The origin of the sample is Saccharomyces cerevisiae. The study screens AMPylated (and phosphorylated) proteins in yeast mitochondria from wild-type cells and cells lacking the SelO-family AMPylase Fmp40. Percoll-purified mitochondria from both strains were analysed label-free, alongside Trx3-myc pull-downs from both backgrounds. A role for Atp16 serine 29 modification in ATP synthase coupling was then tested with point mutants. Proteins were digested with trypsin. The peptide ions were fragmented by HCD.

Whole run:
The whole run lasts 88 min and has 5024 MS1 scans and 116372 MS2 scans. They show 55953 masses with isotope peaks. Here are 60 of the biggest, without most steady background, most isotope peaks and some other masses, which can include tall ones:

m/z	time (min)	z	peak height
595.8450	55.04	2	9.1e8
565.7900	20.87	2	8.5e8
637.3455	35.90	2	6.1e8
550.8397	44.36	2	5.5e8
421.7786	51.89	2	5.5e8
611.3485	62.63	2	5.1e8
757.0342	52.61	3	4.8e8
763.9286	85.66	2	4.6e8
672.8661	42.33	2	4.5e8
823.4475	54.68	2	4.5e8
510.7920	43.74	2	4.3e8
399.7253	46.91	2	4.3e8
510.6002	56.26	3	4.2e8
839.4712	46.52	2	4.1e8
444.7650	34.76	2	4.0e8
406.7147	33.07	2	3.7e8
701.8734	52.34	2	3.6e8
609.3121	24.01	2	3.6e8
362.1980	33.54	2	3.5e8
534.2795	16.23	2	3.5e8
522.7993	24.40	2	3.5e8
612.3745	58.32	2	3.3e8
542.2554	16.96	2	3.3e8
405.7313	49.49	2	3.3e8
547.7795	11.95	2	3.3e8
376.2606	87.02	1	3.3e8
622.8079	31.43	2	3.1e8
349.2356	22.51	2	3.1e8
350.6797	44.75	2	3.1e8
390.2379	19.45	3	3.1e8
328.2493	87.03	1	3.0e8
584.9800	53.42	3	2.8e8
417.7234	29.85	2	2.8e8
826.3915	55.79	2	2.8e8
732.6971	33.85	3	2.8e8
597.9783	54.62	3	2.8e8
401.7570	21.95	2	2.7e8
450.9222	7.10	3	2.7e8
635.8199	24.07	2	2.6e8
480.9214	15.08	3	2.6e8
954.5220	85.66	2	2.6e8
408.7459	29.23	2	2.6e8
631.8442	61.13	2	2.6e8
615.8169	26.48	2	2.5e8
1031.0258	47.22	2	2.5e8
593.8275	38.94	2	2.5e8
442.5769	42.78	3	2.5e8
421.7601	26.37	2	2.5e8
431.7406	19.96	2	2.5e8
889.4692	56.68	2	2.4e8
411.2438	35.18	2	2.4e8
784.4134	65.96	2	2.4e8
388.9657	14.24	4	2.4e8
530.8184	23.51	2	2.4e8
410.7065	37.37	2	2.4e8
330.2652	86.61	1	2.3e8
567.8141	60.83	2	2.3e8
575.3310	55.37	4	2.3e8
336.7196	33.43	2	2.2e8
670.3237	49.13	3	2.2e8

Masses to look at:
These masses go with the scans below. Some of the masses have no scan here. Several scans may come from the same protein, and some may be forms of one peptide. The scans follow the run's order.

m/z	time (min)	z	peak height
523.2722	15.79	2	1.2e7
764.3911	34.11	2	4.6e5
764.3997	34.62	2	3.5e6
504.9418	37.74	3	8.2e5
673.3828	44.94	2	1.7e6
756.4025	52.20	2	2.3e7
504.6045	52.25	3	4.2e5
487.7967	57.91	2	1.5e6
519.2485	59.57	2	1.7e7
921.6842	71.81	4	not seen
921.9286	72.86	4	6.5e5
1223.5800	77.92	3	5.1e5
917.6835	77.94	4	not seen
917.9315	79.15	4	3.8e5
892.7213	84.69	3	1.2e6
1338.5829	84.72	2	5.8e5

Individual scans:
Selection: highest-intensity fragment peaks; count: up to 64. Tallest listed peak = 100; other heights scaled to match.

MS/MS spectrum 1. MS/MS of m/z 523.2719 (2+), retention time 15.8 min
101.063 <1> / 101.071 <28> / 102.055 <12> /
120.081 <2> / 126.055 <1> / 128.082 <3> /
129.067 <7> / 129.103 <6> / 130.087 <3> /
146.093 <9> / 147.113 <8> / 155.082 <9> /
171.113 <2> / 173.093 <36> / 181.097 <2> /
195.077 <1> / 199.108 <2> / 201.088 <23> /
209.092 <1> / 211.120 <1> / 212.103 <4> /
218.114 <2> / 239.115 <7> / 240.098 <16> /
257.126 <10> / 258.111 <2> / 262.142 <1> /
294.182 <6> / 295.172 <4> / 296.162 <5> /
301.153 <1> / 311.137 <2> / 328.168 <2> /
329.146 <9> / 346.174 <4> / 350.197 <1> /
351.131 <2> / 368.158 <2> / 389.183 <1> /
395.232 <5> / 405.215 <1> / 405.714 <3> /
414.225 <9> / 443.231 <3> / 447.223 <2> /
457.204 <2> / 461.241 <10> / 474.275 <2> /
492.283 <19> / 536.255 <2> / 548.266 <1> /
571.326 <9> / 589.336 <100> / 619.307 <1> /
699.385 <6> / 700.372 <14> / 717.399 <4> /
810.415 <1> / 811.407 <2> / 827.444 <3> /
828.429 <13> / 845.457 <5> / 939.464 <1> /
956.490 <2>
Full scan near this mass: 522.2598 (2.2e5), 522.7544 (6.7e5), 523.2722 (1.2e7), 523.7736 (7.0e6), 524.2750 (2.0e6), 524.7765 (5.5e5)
Putative peptide: AEQQPPTFK, 0.99
Protein: Holocytochrome-c synthase (CYC3, P06182)
Labelled peaks: y5 589.336; a2 173.093; imm. Q 101.071; b2 201.088; y4 492.283; EQ-18 internal 240.098; y6-17 700.372; y7-17 828.429; imm. E 102.055; QQ internal 257.126; b3 329.146; y7-18^2+ 414.225; y5-18 571.326; y1 147.113; y2 294.182; y6-18 699.385; y1-18 129.103; y7 845.457; PPT internal 296.162; y3 395.232; y5^2+ 295.172; y6 717.399; PPTF internal 443.231; y1-17 130.087; y7-18 827.444; imm. F 120.081; y4-18 474.275; EQ internal 258.111; b3-18 311.137; y8-18 956.490; b4 457.204; PT-28 internal 171.113; PT internal 199.108; b5-18 536.255; PT-18 internal 181.097; y6-18^2+ 350.197; a3 301.153

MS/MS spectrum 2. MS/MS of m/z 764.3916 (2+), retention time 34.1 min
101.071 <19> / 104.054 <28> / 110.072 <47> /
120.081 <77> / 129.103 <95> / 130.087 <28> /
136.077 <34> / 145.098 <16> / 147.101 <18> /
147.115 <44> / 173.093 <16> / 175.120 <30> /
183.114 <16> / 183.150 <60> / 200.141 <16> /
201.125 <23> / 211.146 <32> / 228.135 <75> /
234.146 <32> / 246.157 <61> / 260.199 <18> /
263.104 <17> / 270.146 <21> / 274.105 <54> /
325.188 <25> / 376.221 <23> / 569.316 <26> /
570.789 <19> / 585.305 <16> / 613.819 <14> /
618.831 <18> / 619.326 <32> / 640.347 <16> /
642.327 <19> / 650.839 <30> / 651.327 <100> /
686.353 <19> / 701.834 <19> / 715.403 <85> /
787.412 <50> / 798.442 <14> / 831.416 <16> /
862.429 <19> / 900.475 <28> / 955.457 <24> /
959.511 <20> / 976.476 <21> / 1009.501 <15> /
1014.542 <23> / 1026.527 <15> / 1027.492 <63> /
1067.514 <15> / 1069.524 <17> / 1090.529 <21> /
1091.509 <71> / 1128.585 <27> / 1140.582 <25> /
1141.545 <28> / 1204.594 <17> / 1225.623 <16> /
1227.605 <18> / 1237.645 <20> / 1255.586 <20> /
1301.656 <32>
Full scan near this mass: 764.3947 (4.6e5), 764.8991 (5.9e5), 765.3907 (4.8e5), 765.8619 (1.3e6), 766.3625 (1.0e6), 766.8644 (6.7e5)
Putative peptide: INPLNNM[+15.9949]PELAASK, 0.90
Protein: Holocytochrome-c synthase (CYC3, P06182)
Labelled peaks: y1-18 129.103; y7 715.403; b2 228.135; y1 147.115; y2 234.146; y12^2+ 650.839; y1-17 130.087; imm. M 104.054; b3 325.188; y4 376.221; y9 976.476; y10 1090.529; y12-17^2+ 642.327; y8 862.429; a2 200.141; y10-64 1026.527; y8-64 798.442

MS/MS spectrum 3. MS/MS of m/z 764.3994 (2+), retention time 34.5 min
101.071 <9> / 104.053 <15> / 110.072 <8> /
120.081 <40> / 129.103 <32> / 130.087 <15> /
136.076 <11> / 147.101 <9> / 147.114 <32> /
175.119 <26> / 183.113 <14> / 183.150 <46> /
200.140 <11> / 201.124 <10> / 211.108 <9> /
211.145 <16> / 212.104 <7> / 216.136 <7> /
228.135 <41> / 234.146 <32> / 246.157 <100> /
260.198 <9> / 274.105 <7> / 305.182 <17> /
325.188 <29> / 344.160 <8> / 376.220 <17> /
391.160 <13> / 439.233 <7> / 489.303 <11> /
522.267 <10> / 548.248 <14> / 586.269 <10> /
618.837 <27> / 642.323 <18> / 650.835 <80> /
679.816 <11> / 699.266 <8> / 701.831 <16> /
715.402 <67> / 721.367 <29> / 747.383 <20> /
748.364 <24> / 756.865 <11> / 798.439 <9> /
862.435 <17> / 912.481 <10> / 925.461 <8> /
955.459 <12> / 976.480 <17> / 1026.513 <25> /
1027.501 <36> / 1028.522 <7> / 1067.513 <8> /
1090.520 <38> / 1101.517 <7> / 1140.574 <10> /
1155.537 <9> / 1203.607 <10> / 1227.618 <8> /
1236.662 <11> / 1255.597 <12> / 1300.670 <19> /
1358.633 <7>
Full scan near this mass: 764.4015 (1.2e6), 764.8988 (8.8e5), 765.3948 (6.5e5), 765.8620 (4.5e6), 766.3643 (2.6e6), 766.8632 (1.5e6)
Same precursor as scan 2 and at about the same time. Shared peaks include that scan's y1, y2, y4, y7, y8, y9, y10 and y12^2+.
Putative peptide: INPLNNM[+15.9949]PELAASK, 0.99
Protein: Holocytochrome-c synthase (CYC3, P06182)
Labelled peaks: y12^2+ 650.835; y7 715.402; PL-28 internal 183.150; b2 228.135; y10 1090.520; y2 234.146; y1 147.114; y1-18 129.103; b3 325.188; y12-64^2+ 618.837; y12 1300.670; y12-17^2+ 642.323; y9 976.480; y4 376.220; y8 862.435; y3 305.182; PL internal 211.145; imm. M 104.053; y1-17 130.087; y12-64 1236.662; y5 489.303; a2 200.140; y11 1203.607; y9-64 912.481; PLNNM[+15.9949] internal 586.269; b2-17 211.108; y8-64 798.439; NP internal 212.104; y2-18 216.136; NPLN internal 439.233

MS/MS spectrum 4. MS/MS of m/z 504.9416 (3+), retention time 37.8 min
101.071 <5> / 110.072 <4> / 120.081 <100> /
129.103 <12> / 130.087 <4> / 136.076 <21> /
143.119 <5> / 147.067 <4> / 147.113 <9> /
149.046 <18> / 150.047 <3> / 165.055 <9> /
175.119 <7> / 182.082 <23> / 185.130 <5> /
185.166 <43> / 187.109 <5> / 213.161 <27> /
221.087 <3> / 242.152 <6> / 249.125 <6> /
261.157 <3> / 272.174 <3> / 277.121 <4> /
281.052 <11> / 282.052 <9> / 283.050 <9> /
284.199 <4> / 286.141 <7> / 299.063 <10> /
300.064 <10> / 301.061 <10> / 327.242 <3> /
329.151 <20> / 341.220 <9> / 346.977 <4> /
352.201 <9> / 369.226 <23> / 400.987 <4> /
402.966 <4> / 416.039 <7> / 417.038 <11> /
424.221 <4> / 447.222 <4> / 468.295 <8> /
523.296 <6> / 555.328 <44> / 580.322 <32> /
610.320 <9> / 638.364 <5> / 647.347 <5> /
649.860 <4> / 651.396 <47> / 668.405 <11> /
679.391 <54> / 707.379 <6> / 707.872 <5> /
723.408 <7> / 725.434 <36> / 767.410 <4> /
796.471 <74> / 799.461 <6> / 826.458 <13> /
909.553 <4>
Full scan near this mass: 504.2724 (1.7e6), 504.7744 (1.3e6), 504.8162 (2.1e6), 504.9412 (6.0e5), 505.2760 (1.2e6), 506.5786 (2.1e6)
Putative peptide: VDVRPALDSLDNAK, 0.75
Protein: Holocytochrome-c synthase (CYC3, P06182), if the peptide is right
Labelled peaks: y1-18 129.103; y1 147.113; y13^2+ 707.379; b6 638.364; y6 647.347; a2 187.109; y1-17 130.087; y4 447.222; y12^2+ 649.860

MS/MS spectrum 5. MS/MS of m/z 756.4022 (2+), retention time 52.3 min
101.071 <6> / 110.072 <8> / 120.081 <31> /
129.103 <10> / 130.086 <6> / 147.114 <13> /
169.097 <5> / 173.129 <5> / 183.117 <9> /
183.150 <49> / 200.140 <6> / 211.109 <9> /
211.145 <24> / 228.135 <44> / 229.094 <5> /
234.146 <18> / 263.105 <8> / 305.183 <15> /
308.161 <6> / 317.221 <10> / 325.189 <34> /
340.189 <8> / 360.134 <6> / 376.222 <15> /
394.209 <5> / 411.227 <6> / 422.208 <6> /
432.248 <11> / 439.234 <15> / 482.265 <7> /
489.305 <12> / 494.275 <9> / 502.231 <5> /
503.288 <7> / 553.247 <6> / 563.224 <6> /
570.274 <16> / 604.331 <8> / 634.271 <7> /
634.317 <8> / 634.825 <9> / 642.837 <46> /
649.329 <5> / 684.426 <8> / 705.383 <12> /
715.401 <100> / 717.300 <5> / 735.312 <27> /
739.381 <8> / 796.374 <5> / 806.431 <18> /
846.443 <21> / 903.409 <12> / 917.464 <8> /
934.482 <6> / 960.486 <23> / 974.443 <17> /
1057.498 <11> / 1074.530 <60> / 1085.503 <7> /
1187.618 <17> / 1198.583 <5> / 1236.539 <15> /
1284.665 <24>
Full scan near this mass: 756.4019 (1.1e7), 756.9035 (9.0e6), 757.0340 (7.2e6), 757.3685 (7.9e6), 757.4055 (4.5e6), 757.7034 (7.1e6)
Compared with scan 2, the neutral mass is about 15.98 Da lighter. Shared peaks include that scan's b2, b3, y1, y2, y4 and y7. Shifted by that mass, divided by the ion's charge: scan 2's y8 to 846.443, y9 to 960.486, y10 to 1074.530, y12^2+ to 642.837.
Putative peptide: INPLNNMPELAASK, 0.99
Protein: Holocytochrome-c synthase (CYC3, P06182)
Labelled peaks: y7 715.401; y10 1074.530; PL-28 internal 183.150; y12^2+ 642.837; b2 228.135; b3 325.189; y12 1284.665; PL internal 211.145; y9 960.486; y8 846.443; y2 234.146; y11 1187.618; PLNNM internal 570.274; y3 305.183; y4 376.222; NPLN internal 439.234; y1 147.114; y5 489.305; y10-17 1057.498; y1-18 129.103; b2-17 211.109; PEL internal 340.189; PELAA internal 482.265; PELA internal 411.227; NNM internal 360.134; a2 200.140; b3-17 308.161; y1-17 130.086; NN internal 229.094; b6-17 649.329

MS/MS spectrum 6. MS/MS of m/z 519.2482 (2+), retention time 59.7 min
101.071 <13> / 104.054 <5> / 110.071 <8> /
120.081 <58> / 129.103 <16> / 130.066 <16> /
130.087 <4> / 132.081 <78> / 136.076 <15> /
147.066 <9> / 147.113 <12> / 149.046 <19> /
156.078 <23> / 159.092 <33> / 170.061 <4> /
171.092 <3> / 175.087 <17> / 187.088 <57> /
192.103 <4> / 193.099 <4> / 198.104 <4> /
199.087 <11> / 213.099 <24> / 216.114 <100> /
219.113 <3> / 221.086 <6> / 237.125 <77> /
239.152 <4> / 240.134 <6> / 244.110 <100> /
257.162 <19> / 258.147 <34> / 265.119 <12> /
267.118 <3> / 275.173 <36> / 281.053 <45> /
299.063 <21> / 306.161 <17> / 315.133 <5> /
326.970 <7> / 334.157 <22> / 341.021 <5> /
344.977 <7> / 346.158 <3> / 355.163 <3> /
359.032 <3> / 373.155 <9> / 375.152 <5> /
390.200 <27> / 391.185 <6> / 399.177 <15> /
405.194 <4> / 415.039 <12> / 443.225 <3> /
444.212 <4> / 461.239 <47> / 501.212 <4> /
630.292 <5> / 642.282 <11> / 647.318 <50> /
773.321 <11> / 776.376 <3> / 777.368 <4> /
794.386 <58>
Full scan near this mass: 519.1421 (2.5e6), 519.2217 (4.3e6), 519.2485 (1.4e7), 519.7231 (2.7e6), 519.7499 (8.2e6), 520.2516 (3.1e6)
Putative peptide: GWFWADQK, 0.99
Protein: Holocytochrome-c synthase (CYC3, P06182)
Labelled peaks: a2 216.114; b2 244.110; y6 794.386; imm. F 120.081; y5 647.318; y4 461.239; y2 275.173; y2-17 258.147; imm. W 159.092; y3 390.200; WF internal 334.157; y2-18 257.162; WF-28 internal 306.161; y1-18 129.103; imm. Q 101.071; y1 147.113; WAD internal 373.155; ADQ internal 315.133; FWA internal 405.194; y4-17 444.212; y1-17 130.087; WADQ internal 501.212; y4-18 443.225; y6-18 776.376

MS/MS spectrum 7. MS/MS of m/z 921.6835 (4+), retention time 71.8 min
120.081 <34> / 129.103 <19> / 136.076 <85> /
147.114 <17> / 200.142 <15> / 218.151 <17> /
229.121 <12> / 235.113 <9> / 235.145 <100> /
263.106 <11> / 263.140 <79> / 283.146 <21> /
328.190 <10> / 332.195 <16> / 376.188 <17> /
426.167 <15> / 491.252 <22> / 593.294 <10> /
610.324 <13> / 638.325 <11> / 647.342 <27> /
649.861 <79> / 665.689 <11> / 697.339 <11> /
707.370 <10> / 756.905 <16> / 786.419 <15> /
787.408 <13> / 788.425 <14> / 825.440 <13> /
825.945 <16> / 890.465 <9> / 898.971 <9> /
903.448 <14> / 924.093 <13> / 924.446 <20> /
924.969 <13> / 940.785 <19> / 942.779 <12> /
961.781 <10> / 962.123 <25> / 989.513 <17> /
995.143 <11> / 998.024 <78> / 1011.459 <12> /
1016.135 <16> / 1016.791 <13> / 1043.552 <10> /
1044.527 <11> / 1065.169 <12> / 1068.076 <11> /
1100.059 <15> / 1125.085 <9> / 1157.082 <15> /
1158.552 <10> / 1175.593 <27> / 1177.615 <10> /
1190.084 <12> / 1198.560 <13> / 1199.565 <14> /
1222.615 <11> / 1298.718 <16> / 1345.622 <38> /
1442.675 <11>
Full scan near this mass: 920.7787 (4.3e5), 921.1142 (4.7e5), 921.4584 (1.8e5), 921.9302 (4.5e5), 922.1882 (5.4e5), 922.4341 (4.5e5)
Putative peptide: YVLDFYGGPDDENGM[+15.9949]PTFHVDVRPALDSLDNAK, 0.99
Protein: Holocytochrome-c synthase (CYC3, P06182)
Labelled peaks: a2 235.145; imm. Y 136.076; b2 263.140; y12^2+ 649.861; y18^2+ 998.024; imm. F 120.081; y6 647.342; y27^3+ isotope 962.123; b4 491.252; y1-18 129.103; y2 218.151; y18-17^2+ 989.513; LDF internal 376.188; y1 147.114; y3 332.195; y12 1298.718; y15^2+ isotope 825.945; y14^2+ 756.905; y28^3+ 1016.135; y2-18 200.142; DFY internal 426.167; y21^2+ 1157.082; y20^2+ 1100.059; a5 610.324; y15^2+ 825.440; LD internal 229.121; y29^3+ 1065.169; y26^3+ 942.779; DF internal 263.106; b5 638.325; PTFHVD internal 697.339; y18^3+ 665.689; y27^3+ 961.781; y13^2+ 707.370; y10 1043.552; VLD internal 328.190; y16^2+ 898.971; y16-17^2+ 890.465

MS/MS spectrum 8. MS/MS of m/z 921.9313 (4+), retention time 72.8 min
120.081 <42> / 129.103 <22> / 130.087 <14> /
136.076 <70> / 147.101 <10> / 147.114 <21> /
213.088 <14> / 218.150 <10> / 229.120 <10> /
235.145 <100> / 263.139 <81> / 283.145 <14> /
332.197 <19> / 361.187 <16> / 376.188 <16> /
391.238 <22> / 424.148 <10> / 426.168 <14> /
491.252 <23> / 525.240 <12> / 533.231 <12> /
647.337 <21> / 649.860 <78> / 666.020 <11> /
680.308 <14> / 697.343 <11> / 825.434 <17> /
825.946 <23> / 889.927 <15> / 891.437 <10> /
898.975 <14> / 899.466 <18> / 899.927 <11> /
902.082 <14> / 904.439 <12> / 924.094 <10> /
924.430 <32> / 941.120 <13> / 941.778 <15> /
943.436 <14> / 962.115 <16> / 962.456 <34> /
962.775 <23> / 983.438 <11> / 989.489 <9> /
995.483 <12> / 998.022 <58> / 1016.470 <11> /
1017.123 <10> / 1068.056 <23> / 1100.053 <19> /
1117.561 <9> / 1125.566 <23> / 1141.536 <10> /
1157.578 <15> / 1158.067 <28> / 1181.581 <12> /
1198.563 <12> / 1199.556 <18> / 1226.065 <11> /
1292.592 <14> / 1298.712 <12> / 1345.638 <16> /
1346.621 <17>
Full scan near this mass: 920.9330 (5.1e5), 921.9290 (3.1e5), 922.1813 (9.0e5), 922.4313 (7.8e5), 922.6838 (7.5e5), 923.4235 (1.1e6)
Against scan 7, this peptide measures about 0.99 Da heavier. Shared peaks include scan 7's y3, y6, y12, y12^2+, y15^2+, y16^2+, y18^2+ and y20^2+. Moved by the same mass, divided by the ion's charge: that scan's y21^2+ to 1157.578, y27^3+ to 962.115, y28^3+ to 1016.470.
Putative peptide: YVLDFYGGPDDEN[+0.9840]GM[+15.9949]PTFHVDVRPALDSLDNAK, 0.85
Protein: Holocytochrome-c synthase (CYC3, P06182)
Labelled peaks: a2 235.145; b2 263.139; y12^2+ 649.860; imm. Y 136.076; y18^2+ 998.022; imm. F 120.081; y27^3+ isotope 962.456; y25^3+ isotope 924.430; b4 491.252; y20-64^2+ 1068.056; y21-64^2+ 1125.566; y1-18 129.103; y1 147.114; y6 647.337; y20^2+ 1100.053; y3 332.197; y15^2+ 825.434; LDF internal 376.188; y27^3+ 962.115; y21^2+ 1157.578; y16^2+ 898.975; PD internal 213.088; DFY internal 426.168; y1-17 130.087; y12 1298.712; y28^3+ 1016.470; y25^3+ 924.094; y31^3+ 1141.536; y2 218.150; LD internal 229.120

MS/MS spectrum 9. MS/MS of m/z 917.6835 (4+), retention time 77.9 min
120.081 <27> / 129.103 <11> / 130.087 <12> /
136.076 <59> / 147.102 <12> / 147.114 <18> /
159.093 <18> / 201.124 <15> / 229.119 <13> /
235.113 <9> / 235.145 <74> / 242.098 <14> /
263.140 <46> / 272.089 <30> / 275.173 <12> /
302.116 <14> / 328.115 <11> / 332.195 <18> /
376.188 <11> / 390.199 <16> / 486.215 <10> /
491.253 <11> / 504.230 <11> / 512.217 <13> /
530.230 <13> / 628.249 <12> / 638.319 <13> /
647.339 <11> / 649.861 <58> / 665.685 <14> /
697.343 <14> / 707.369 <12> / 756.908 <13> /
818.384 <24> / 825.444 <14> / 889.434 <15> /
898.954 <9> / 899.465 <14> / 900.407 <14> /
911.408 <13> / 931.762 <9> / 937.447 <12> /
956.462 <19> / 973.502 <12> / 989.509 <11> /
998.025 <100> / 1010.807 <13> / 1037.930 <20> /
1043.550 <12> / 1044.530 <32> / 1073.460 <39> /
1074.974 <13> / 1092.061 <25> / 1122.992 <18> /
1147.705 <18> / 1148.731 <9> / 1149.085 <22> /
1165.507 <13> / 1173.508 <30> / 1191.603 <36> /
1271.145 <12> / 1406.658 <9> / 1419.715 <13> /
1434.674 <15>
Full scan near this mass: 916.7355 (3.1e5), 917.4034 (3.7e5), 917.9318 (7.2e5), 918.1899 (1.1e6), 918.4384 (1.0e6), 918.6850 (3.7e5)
Relative to scan 7, this peptide measures about 16.00 Da lighter. The peaks in common include that scan's y6, y10, y12^2+, y13^2+, y14^2+, y15^2+, y18^2+ and y18^3+. Moved by the same mass, divided by the ion's charge: scan 7's y20^2+ to 1092.061, y21^2+ to 1149.085, y26^3+ to 937.447, y27^3+ to 956.462, y28^3+ to 1010.807.
Putative peptide: YVLDFYGGPDDENGMPTFHVDVRPALDSLDNAK, 0.99
Protein: Holocytochrome-c synthase (CYC3, P06182)
Labelled peaks: y18^2+ 998.025; a2 235.145; imm. Y 136.076; y12^2+ 649.861; b2 263.140; imm. F 120.081; y20^2+ 1092.061; y21^2+ 1149.085; y27^3+ 956.462; y1 147.114; y3 332.195; y2-17 201.124; y15^2+ 825.444; y18^3+ 665.685; b5 638.319; y14^2+ 756.908; LD internal 229.119; y28^3+ 1010.807; y13^2+ 707.369; y26^3+ 937.447; y10 1043.550; y1-17 130.087; y1-18 129.103; b4 491.253; LDF internal 376.188; y18-17^2+ 989.509; y6 647.339; PDD internal 328.115; b25^3+ 931.762

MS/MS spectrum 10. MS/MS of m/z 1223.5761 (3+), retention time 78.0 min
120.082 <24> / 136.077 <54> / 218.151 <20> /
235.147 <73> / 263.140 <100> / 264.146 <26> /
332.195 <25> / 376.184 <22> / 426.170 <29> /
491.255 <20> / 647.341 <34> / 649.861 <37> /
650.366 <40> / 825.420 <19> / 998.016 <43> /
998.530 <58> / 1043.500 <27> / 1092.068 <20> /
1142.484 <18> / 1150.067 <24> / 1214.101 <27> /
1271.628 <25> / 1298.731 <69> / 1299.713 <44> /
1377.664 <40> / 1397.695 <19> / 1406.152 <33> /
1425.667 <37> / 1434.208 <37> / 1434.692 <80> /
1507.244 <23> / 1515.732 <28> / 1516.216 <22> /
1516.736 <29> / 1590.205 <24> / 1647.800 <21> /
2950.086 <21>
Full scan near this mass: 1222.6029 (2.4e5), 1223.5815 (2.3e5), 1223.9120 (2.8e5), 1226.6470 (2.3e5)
Against scan 9, this peptide measures about 1.00 Da heavier. The peaks in common include scan 9's b2, b4, y3, y6, y12^2+, y18^2+ and y20^2+.
Putative peptide: YVLDFYGGPDDEN[+0.9840]GMPTFHVDVRPALDSLDNAK, 0.85
Protein: Holocytochrome-c synthase (CYC3, P06182)
Labelled peaks: b2 263.140; y27^2+ 1434.692; a2 235.147; y12 1298.731; imm. Y 136.077; y18^2+ 998.016; y25^2+ 1377.664; y12^2+ isotope 650.366; y12^2+ 649.861; y27-18^2+ 1425.667; y6 647.341; y26^2+ 1406.152; DFY internal 426.170; y22^2+ 1214.101; y3 332.195; y23^2+ 1271.628; imm. F 120.082; y28^2+ 1516.216; b4 491.255; y2 218.151; y20^2+ 1092.068; y15^2+ 825.420

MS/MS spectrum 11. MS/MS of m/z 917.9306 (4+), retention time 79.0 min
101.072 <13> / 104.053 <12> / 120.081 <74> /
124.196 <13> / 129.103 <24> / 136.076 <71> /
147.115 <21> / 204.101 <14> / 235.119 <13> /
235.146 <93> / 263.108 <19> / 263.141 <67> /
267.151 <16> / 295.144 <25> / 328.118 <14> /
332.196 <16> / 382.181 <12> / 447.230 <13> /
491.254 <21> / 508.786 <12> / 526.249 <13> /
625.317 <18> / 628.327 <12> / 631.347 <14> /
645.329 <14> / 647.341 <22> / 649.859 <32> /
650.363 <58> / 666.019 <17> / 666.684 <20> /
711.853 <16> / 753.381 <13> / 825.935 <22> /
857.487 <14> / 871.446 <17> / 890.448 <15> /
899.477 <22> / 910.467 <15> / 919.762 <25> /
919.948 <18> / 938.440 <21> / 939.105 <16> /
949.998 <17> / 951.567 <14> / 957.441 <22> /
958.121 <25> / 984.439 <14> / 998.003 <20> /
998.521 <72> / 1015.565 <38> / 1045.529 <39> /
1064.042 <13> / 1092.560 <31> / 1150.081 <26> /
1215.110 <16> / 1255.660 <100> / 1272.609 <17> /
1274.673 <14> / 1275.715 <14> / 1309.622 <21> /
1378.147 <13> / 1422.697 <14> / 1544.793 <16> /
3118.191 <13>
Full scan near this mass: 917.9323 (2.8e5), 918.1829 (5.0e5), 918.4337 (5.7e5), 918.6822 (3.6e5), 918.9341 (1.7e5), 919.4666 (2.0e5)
Putative peptide: none found

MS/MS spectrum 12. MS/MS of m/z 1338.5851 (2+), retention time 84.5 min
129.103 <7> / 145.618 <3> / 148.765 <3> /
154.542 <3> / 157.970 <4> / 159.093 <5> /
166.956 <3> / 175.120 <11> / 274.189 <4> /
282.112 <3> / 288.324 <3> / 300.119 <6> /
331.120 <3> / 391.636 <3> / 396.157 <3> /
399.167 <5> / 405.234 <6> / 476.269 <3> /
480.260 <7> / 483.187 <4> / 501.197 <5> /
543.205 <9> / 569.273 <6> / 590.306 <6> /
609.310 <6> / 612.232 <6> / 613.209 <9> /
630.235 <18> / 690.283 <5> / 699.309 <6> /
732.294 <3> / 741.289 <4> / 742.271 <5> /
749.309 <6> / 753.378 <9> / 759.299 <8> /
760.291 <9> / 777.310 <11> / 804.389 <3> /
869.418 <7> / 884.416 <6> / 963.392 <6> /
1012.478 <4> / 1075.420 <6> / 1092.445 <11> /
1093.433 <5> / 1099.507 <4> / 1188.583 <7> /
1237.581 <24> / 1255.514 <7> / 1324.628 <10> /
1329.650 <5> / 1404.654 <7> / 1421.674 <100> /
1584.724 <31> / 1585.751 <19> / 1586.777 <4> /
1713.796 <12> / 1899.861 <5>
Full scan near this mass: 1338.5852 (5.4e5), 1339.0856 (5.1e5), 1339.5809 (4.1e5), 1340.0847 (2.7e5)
Putative peptide: SPDSNEFWEYPSPQQMYNAMVR, 0.99
Protein: Holocytochrome-c synthase (CYC3, P06182)
Labelled peaks: y12 1421.674; y13 1584.724; y10 1237.581; b6 630.235; y14 1713.796; b7 777.310; b9 1092.445; y1 175.120; y11 1324.628; y6 753.378; b7-17 760.291; PDSNE internal 543.205; b6-17 613.209; b7-18 759.299; b10 1255.514; y12-17 1404.654; y5 590.306; b8 963.392; b6-18 612.232; y3 405.234; y7 884.416; b3 300.119; b9-17 1075.420; y15 1899.861; b5 501.197; imm. W 159.093; y8 1012.478; y2 274.189; b5-18 483.187; y4 476.269; b3-18 282.112

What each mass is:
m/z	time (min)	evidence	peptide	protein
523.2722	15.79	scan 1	AEQQPPTFK	CYC3
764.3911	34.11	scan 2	INPLNNM[+15.9949]PELAASK	CYC3
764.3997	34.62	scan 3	INPLNNM[+15.9949]PELAASK	CYC3
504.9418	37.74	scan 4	VDVRPALDSLDNAK (uncertain)	CYC3, if the peptide is right
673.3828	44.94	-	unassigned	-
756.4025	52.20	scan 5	INPLNNMPELAASK	CYC3
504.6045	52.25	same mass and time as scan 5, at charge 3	INPLNNMPELAASK	CYC3
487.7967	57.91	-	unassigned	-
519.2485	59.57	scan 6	GWFWADQK	CYC3
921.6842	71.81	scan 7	YVLDFYGGPDDENGM[+15.9949]PTFHVDVRPALDSLDNAK	CYC3
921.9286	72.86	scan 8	YVLDFYGGPDDEN[+0.9840]GM[+15.9949]PTFHVDVRPALDSLDNAK	CYC3
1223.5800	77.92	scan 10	YVLDFYGGPDDEN[+0.9840]GMPTFHVDVRPALDSLDNAK	CYC3
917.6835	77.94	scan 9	YVLDFYGGPDDENGMPTFHVDVRPALDSLDNAK	CYC3
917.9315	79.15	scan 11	unassigned	-
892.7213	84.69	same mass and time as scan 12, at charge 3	SPDSNEFWEYPSPQQMYNAMVR	CYC3
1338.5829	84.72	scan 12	SPDSNEFWEYPSPQQMYNAMVR	CYC3

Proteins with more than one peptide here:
- Scans 1, 2, 3, 5, 6, 7, 8, 9, 10 and 12: 5 peptides of Holocytochrome-c synthase (CYC3, P06182). These scans cover residues 2-9, 52-65, 85-106, 204-212 and 216-248 of its 269 residues. Scan 4 may belong here too.